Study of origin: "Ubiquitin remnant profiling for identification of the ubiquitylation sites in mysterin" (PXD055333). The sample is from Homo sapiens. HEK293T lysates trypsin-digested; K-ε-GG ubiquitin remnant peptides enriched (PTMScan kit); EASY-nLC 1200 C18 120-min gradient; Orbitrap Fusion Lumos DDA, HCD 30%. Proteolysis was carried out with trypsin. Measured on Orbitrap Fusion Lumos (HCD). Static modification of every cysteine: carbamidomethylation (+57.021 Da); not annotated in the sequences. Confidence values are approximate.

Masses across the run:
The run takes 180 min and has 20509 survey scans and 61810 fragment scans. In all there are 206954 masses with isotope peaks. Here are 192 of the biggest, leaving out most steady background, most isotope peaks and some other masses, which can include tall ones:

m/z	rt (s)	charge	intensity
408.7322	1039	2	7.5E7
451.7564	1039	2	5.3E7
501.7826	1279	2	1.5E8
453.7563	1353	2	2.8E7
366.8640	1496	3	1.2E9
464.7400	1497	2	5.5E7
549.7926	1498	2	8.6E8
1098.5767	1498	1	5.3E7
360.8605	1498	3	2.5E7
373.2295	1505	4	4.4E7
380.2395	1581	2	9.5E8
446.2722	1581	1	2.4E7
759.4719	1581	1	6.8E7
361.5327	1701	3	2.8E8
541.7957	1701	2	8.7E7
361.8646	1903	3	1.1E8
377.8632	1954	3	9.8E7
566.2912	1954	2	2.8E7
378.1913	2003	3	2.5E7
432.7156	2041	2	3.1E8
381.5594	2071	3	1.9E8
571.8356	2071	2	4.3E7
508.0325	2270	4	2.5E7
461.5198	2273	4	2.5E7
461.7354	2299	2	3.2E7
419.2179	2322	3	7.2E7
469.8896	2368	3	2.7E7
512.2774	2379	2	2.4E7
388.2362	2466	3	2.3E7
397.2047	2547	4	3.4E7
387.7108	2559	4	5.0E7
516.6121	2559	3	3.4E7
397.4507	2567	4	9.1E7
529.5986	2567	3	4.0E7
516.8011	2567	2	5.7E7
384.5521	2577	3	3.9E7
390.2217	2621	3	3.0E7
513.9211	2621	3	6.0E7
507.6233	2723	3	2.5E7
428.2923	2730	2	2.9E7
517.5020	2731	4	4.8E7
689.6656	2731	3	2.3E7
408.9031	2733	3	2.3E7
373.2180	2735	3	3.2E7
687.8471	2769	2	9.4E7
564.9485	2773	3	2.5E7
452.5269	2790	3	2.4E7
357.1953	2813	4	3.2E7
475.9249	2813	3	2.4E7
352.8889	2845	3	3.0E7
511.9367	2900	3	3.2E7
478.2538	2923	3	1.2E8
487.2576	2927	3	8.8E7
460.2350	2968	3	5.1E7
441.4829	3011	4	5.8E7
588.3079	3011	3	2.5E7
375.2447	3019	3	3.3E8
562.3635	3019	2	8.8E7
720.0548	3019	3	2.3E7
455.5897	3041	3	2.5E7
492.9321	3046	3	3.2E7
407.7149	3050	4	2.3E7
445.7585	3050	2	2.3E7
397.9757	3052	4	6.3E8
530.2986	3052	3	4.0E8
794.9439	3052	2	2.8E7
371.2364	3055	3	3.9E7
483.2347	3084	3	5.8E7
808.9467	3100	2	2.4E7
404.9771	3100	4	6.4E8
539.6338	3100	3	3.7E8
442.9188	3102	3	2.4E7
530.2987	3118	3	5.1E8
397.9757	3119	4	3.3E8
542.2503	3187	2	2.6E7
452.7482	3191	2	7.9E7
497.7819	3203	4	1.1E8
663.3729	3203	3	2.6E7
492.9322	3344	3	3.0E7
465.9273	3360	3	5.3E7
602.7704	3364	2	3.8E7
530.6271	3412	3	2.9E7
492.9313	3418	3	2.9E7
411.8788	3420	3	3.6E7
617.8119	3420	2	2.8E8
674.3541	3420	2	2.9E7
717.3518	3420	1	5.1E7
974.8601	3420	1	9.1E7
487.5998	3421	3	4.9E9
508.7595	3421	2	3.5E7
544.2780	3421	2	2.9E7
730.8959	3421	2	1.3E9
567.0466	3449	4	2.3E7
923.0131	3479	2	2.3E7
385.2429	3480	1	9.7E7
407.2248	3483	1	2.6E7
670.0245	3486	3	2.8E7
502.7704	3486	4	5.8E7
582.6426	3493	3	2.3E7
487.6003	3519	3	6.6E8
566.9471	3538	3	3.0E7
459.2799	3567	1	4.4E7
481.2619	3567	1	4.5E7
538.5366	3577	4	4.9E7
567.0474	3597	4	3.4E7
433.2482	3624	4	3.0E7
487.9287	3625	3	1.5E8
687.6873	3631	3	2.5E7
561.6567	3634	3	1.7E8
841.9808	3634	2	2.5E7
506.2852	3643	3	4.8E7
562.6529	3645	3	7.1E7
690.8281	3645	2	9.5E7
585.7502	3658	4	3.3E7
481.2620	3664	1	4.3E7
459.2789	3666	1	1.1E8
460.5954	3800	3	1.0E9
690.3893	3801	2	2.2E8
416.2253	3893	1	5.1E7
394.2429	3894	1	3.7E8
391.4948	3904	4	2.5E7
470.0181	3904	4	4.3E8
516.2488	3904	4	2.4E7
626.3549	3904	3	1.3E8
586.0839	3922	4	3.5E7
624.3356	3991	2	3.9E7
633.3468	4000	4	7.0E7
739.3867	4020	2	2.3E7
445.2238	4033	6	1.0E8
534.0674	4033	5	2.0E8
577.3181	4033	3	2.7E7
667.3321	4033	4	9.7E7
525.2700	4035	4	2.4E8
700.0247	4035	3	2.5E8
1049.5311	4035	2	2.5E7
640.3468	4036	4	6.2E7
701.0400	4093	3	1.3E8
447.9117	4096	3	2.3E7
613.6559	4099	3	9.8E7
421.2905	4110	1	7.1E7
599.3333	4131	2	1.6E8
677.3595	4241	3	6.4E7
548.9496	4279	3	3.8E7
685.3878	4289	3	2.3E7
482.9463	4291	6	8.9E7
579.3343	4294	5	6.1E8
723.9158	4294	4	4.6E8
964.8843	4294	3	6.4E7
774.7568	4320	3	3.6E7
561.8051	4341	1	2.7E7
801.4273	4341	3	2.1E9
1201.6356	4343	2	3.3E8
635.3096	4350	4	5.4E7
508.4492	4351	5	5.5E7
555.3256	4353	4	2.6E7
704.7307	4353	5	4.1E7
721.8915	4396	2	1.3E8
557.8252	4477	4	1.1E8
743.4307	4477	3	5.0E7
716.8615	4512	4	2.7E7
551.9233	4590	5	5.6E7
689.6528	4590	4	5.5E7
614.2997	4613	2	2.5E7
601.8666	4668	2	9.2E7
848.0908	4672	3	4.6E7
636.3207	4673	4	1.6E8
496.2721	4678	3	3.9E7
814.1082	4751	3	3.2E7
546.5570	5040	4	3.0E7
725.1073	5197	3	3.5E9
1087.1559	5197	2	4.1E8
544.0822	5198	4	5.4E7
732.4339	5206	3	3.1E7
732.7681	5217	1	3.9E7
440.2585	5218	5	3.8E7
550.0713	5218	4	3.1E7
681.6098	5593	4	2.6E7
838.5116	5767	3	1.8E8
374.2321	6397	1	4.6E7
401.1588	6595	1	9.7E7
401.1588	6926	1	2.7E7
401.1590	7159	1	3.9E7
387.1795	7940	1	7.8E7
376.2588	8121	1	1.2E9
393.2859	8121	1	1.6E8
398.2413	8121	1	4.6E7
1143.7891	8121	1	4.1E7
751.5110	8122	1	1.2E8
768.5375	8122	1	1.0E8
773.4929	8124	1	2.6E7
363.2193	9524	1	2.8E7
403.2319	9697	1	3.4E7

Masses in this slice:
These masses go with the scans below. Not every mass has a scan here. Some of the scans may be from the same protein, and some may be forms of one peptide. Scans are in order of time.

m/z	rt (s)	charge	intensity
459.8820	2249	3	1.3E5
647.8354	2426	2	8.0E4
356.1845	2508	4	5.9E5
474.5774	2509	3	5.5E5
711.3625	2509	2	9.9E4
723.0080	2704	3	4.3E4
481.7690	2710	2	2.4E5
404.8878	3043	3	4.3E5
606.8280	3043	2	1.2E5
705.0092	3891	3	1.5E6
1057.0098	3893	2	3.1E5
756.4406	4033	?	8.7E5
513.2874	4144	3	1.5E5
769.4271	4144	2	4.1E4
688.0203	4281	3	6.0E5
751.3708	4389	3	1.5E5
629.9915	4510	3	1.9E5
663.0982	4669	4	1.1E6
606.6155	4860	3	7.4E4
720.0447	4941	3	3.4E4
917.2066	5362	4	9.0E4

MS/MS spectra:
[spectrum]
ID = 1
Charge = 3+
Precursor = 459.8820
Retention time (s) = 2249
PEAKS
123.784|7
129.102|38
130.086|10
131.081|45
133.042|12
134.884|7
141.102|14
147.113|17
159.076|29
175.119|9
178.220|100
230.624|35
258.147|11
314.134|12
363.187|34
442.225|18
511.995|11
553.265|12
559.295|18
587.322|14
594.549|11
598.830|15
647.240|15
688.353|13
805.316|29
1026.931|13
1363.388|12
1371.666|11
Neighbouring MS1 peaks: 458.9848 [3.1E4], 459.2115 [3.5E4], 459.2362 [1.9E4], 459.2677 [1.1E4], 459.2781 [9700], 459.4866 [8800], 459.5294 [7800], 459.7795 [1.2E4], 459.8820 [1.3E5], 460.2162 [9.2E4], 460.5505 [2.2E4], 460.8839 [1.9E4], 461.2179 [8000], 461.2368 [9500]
Proposed sequence: SACK(gg)EDIPSEK 0.99
Source protein: Astrocytic phosphoprotein PEA-15 (PEA15, Q15121)
Assigned peaks: 131.08 is a2, 129.10 is y1-18, 230.62 is y4^2, 363.19 is y3, 805.32 is b6, 159.08 is b2, 442.23 is y4-18, 147.11 is y1, 688.35 is y6, 314.13 is int. PSE, 133.04 is Imm-C(cam), 258.15 is y2-18, 130.09 is y1-17

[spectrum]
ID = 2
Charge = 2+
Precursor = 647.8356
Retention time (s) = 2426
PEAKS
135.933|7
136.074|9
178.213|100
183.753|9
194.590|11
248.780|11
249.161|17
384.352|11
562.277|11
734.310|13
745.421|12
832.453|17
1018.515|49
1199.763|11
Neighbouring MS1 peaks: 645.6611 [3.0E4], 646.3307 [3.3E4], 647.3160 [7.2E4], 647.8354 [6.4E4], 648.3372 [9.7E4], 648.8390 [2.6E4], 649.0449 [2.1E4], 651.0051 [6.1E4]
Proposed sequence: IYGESADAVK(gg)K 0.75; alternatively IYGESADAVKK(gg) 0.15
Source protein: RNA-binding protein FXR1 (FXR1, P51114)
Assigned peaks, assuming the first: 1018.52 is y9, 832.45 is y7, 249.16 is a2, 745.42 is y6, 136.07 is Imm-Y

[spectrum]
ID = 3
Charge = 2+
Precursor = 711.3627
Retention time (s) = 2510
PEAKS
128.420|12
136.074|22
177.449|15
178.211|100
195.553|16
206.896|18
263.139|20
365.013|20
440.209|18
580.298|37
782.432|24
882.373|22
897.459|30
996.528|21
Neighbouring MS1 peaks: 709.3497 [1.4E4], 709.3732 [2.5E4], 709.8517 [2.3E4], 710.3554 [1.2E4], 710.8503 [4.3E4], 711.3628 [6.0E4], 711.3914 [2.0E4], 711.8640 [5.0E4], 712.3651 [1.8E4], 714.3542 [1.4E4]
Proposed sequence: VYYVDHVEK(gg)R 0.90
Source protein: E3 ubiquitin-protein ligase Itchy homolog (ITCH, Q96J02)
Assigned peaks: 580.30 is y8^2, 897.46 is y6, 782.43 is y5, 136.07 is Imm-Y, 996.53 is y7, 263.14 is b2

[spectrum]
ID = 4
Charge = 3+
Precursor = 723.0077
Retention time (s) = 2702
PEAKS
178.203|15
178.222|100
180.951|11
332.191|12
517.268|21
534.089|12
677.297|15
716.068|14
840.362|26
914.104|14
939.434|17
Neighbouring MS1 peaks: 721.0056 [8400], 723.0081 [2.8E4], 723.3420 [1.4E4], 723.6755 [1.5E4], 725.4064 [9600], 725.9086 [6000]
Proposed sequence: QSIK(gg)QQGASGEVYCPSGEK 0.60; alternatively something else 0.40
Source protein: Interferon regulatory factor 2-binding protein 2 (IRF2BP2, Q7Z5L9), if the peptide is right
Assigned peaks: 840.36 is y7, 517.27 is y5, 939.43 is y8, 677.30 is y6

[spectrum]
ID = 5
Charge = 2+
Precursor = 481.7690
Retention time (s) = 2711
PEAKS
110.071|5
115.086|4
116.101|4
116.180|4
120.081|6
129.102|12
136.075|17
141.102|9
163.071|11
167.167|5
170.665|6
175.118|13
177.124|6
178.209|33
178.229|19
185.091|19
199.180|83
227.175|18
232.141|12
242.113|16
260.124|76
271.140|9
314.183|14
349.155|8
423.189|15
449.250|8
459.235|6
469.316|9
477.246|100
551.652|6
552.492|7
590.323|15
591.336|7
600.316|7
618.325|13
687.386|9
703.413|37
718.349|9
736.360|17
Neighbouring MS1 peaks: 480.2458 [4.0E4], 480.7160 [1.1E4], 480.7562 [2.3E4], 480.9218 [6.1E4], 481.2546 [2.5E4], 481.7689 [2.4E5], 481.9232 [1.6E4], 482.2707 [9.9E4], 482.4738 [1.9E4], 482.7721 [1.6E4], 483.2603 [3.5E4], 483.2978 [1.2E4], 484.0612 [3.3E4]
Proposed sequence: IIK(gg)AYPSG 0.99
Source protein: Peptidyl-prolyl cis-trans isomerase-like 1 (PPIL1, Q9Y3C6)
Assigned peaks: 477.25 is int. K(gg)AY, 199.18 is a2, 260.12 is y3, 703.41 is b5, 185.09 is int. PS, 227.18 is b2, 736.36 is y6, 136.08 is Imm-Y, 242.11 is y3-18, 423.19 is y4, 314.18 is int. K(gg)A, 163.07 is y2, 718.35 is y6-18, 469.32 is b3

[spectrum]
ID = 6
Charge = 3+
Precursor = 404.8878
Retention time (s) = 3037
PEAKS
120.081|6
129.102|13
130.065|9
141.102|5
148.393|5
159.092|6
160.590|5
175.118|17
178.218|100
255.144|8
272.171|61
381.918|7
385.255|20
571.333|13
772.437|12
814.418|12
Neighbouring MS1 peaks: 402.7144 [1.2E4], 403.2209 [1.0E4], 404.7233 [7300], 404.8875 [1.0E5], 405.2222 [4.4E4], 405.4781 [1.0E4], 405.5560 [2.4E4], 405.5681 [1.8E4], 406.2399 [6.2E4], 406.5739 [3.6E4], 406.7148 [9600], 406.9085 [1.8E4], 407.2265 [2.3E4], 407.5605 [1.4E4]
Proposed sequence: VGK(gg)ENWLPR 0.99
Source protein: E3 ubiquitin-protein ligase Itchy homolog (ITCH, Q96J02)
Assigned peaks: 272.17 is y2, 385.26 is y3, 175.12 is y1, 129.10 is a2, 571.33 is y4, 814.42 is y6, 255.14 is y2-17, 159.09 is Imm-W

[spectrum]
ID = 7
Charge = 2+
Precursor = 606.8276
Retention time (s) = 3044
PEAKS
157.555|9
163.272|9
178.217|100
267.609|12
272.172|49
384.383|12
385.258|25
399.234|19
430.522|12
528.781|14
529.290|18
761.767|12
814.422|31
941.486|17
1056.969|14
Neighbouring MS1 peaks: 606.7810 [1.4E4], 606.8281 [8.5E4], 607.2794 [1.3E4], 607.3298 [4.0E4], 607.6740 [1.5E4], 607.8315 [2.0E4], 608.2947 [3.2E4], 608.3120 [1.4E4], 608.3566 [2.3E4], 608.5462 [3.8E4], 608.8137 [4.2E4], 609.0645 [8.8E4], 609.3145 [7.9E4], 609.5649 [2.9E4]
The same neutral mass as scan 6, in a different charge state and at about the same time. Shared peaks include that scan's y2, y3 and y6.
Proposed sequence: VGK(gg)ENWLPR 0.99
Source protein: E3 ubiquitin-protein ligase Itchy homolog (ITCH, Q96J02)
Assigned peaks: 272.17 is y2, 814.42 is y6, 385.26 is y3, 399.23 is b3, 941.49 is b7, 528.78 is y7^2

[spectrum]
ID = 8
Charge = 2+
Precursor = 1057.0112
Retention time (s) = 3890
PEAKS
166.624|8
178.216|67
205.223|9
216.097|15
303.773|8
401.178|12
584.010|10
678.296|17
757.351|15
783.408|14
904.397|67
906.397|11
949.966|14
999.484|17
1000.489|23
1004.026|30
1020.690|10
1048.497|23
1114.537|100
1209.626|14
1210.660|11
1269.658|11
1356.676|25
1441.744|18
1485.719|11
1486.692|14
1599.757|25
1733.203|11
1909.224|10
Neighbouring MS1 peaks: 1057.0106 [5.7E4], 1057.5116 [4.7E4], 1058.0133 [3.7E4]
Proposed sequence: SQGQLNEK(gg)PLPEGWEMR 0.99
Source protein: E3 ubiquitin-protein ligase Itchy homolog (ITCH, Q96J02)
Assigned peaks: 1114.54 is y9, 904.40 is y7, 1599.76 is y12, 1356.68 is y10, 1048.50 is precursor-17^2, 999.48 is b8, 678.30 is y5, 757.35 is b7, 216.10 is b2, 1209.63 is b10, 401.18 is b4, 1485.72 is y11

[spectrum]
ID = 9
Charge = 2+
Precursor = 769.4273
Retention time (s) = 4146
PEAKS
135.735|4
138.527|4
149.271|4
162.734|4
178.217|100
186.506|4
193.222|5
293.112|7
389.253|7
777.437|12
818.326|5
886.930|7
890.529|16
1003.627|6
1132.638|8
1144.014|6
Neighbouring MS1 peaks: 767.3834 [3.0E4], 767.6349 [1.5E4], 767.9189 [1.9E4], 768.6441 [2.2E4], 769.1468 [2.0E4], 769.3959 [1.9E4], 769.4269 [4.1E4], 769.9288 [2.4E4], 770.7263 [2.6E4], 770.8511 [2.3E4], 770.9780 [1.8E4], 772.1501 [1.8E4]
Proposed sequence: EYIEIITSSIK(gg)K 0.95
Source protein: Protein BRICK1 (BRK1, Q8WUW1)
Assigned peaks: 890.53 is y7, 777.44 is y6, 1132.64 is y9, 389.25 is y2, 293.11 is b2, 1003.63 is y8

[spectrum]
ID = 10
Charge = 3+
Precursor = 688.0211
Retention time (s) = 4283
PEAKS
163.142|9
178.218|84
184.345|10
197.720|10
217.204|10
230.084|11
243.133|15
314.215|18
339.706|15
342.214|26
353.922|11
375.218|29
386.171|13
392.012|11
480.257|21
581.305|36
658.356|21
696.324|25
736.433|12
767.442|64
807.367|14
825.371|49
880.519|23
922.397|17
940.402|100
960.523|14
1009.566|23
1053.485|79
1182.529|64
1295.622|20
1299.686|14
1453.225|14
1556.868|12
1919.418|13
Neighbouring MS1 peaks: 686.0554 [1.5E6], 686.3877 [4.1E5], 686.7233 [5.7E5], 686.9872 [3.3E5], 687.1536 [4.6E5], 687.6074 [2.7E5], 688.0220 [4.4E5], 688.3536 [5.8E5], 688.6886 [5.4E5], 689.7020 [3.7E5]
Proposed sequence: K(gg)VPGVTAIELDEDTGTFR 0.99
Source protein: RNA-binding protein FXR1 (FXR1, P51114)
Assigned peaks: 940.40 is y8, 1053.49 is y9, 767.44 is b7, 1182.53 is y10, 825.37 is y7, 581.31 is y5, 375.22 is b7-18^2, 342.21 is b2, 1009.57 is b9, 880.52 is b8, 480.26 is y4, 1295.62 is y11, 314.22 is a2, 922.40 is y8-18, 243.13 is int. IE, 807.37 is y7-18

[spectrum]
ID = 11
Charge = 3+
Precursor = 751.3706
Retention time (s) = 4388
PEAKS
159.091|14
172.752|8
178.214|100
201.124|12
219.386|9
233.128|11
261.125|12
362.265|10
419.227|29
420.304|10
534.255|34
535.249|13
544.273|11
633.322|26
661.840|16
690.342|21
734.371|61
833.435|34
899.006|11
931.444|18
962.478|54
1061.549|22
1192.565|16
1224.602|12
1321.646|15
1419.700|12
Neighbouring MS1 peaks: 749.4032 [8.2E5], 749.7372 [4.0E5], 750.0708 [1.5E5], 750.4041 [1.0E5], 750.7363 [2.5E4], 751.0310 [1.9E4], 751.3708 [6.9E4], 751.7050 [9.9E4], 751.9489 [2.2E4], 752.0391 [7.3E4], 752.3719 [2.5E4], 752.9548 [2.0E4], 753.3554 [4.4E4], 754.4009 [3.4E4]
Proposed sequence: K(gg)NWFGPSPYVEVTVDGQSK 0.99
Source protein: E3 ubiquitin-protein ligase Itchy homolog (ITCH, Q96J02)
Assigned peaks: 734.37 is y7, 962.48 is y9, 833.44 is y8, 534.26 is y5, 419.23 is y4, 633.32 is y6, 1061.55 is y10, 690.34 is b4, 931.44 is b7, 1321.65 is y12, 159.09 is Imm-W, 261.13 is int. PY, 1224.60 is y11, 201.12 is int. VT, 233.13 is int. PY-28

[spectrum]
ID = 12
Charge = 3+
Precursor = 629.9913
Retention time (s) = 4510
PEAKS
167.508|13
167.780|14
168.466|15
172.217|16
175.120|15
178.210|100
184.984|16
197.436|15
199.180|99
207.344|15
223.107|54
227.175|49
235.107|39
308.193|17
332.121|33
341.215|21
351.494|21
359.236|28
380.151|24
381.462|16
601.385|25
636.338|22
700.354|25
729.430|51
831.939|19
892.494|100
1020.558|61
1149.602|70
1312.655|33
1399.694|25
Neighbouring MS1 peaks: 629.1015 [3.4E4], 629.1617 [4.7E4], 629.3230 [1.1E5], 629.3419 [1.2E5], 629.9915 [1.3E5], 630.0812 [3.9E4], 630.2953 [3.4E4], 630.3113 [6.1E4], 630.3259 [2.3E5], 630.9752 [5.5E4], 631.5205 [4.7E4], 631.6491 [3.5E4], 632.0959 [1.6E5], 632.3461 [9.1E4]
Proposed sequence: LLDFSYEQYQK(gg)ALR 0.99
Source protein: BOS complex subunit NCLN (NCLN, Q969V3)
Assigned peaks: 892.49 is y6, 199.18 is a2, 1149.60 is y8, 1020.56 is y7, 729.43 is y5, 227.18 is b2, 235.11 is int. FS, 1312.66 is y9, 359.24 is y3, 601.39 is y4, 700.35 is y10^2, 1399.69 is y10, 175.12 is y1

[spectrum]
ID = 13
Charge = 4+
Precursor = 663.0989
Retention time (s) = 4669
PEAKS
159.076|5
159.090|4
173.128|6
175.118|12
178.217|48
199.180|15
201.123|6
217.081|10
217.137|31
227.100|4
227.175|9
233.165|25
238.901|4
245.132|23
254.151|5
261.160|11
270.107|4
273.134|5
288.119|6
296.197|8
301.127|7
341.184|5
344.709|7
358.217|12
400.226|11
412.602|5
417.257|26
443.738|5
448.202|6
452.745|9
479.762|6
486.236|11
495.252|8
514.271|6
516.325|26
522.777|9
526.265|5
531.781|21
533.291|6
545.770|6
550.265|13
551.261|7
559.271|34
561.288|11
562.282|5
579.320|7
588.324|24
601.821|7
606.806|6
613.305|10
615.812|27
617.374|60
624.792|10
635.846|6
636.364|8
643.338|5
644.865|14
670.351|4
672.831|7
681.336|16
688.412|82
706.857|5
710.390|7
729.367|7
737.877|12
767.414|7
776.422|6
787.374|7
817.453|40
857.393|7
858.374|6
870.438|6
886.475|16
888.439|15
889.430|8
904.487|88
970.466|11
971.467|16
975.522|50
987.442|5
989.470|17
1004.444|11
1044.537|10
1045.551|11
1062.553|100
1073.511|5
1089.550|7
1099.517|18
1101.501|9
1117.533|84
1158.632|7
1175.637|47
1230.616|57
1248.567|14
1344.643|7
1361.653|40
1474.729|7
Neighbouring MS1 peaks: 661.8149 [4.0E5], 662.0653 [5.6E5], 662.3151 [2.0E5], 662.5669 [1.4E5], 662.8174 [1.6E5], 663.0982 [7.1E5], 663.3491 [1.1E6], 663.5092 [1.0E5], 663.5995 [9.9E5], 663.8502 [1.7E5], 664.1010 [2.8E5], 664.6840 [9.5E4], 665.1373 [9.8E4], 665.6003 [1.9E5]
Proposed sequence: IFYHPETTQLMILSASEATVK(gg)R 0.99
Source protein: RNA-binding protein FXR1 (FXR1, P51114)
Assigned peaks: 1062.55 is y9, 904.49 is y7, 1117.53 is b9, 688.41 is y5, 617.37 is y4, 1230.62 is b10, 975.52 is y8, 1175.64 is y10, 1361.65 is b11, 817.45 is y6, 559.27 is b9^2, 217.14 is int. LM-28, 615.81 is b10^2, 516.33 is y3, 417.26 is y2, 233.17 is a2, 588.32 is y10^2, 245.13 is int. LM, 531.78 is y9^2, 1099.52 is b9-18, 989.47 is b8, 681.34 is b11^2, 886.48 is y7-18, 971.47 is b8-18, 199.18 is int. IL-28, 644.87 is y11^2, 550.27 is b9-18^2, 175.12 is y1, 737.88 is b12^2, 358.22 is int. LMI, 486.24 is b8-18^2, 261.16 is b2, 561.29 is b4, 400.23 is y2-17, 1044.54 is y9-18, 217.08 is int. SE, 452.75 is y7^2, 227.18 is int. IL, 522.78 is y9-18^2, 344.71 is y5^2, 579.32 is y10-18^2, 1474.73 is b12, 729.37 is b12-17^2, 710.39 is y12^2, 1344.64 is b11-17, 787.37 is b6, 448.20 is int. FYH, 173.13 is int. LS-28, 606.81 is b10-18^2, 533.29 is a4, 201.12 is int. LS, 288.12 is int. ASE, 443.74 is y7-18^2, 159.08 is int. SA, 270.11 is int. ASE-18

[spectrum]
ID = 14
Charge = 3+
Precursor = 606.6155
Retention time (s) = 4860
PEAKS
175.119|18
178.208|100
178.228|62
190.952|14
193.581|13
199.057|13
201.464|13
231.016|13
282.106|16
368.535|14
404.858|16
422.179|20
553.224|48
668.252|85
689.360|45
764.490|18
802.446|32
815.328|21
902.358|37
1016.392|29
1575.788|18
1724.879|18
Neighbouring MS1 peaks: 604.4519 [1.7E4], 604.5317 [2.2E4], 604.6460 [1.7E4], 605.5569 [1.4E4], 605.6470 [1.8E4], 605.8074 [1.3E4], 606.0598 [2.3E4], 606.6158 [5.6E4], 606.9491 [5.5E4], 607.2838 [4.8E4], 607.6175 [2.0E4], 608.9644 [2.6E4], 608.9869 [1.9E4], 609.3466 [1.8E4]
Proposed sequence: K(gg)IADFLNSFDMSCR 0.99
Source protein: Protein BRICK1 (BRK1, Q8WUW1)
Assigned peaks: 668.25 is y5, 553.22 is y4, 689.36 is b5, 902.36 is y7, 802.45 is b6, 1016.39 is y8, 815.33 is y6, 422.18 is y3, 175.12 is y1

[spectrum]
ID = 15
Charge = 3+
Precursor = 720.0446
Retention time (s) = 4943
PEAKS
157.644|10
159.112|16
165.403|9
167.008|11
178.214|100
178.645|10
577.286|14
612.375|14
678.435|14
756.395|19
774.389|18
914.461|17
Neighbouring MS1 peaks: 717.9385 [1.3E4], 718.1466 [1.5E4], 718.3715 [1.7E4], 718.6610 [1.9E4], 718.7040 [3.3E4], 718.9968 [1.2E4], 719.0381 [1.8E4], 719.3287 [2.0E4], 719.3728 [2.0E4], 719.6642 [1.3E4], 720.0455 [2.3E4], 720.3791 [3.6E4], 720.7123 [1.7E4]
Proposed sequence: SVQALIK(gg)DFQGTPTFTYK 0.60; alternatively something else 0.40
Source protein: Syntaxin-binding protein 2 (STXBP2, Q15833), if the peptide is right
Assigned peaks: 756.40 is y6, 914.46 is y8, 159.11 is a2, 612.38 is b6

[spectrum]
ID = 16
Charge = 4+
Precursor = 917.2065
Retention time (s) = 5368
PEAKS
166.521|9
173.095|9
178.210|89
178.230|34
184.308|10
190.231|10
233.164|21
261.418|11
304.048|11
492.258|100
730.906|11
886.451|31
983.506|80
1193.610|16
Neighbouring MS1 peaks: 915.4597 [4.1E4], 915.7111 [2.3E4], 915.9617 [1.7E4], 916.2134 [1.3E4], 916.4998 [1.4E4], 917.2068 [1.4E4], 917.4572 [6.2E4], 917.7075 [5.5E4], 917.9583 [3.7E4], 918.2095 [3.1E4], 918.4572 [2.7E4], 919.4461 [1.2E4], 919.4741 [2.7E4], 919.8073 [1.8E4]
Proposed sequence: FIYGNQDLFATSQSK(gg)EFDPLGPLPPGWEK(gg)R 0.30; alternatively something else 0.70
Source protein: E3 ubiquitin-protein ligase Itchy homolog (ITCH, Q96J02), if the peptide is right
Assigned peaks: 492.26 is y7^2, 983.51 is y7, 886.45 is y6, 233.16 is a2, 730.91 is y12^2

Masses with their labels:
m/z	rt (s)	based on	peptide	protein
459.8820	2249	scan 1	SACK(gg)EDIPSEK	PEA15
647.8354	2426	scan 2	IYGESADAVK(gg)K (site uncertain)	FXR1
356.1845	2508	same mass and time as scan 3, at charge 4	VYYVDHVEK(gg)R	ITCH
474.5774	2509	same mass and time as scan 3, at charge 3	VYYVDHVEK(gg)R	ITCH
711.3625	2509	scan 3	VYYVDHVEK(gg)R	ITCH
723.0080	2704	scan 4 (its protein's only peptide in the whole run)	QSIK(gg)QQGASGEVYCPSGEK (uncertain)	IRF2BP2, if the peptide is right (rests on one peptide)
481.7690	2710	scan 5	IIK(gg)AYPSG	PPIL1
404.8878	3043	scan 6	VGK(gg)ENWLPR	ITCH
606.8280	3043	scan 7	VGK(gg)ENWLPR	ITCH
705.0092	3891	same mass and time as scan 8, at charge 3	SQGQLNEK(gg)PLPEGWEMR	ITCH
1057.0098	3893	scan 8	SQGQLNEK(gg)PLPEGWEMR	ITCH
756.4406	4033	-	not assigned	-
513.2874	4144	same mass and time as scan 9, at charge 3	EYIEIITSSIK(gg)K	BRK1
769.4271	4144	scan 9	EYIEIITSSIK(gg)K	BRK1
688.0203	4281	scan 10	K(gg)VPGVTAIELDEDTGTFR	FXR1
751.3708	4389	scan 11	K(gg)NWFGPSPYVEVTVDGQSK	ITCH
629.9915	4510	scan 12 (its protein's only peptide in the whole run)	LLDFSYEQYQK(gg)ALR	NCLN (rests on one peptide)
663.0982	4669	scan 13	IFYHPETTQLMILSASEATVK(gg)R	FXR1
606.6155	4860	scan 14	K(gg)IADFLNSFDMSCR	BRK1
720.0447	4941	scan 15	SVQALIK(gg)DFQGTPTFTYK (uncertain)	STXBP2, if the peptide is right
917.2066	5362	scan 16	FIYGNQDLFATSQSK(gg)EFDPLGPLPPGWEK(gg)R (only a guess)	ITCH, if the peptide is right

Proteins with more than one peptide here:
- Scans 2, 10 and 13: 3 peptides of RNA-binding protein FXR1 (FXR1, P51114). These scans cover residues 159-180 and 246-274 of its 621 residues.
- Scans 3, 6, 7, 8 and 11: 4 peptides of E3 ubiquitin-protein ligase Itchy homolog (ITCH, Q96J02). These scans cover residues 34-52, 342-351, 471-487 and 859-867 of its 903 residues. Scan 16 may belong here too.
- Scans 9 and 14: 2 peptides of Protein BRICK1 (BRK1, Q8WUW1). These scans cover residues 20-44 of its 75 residues.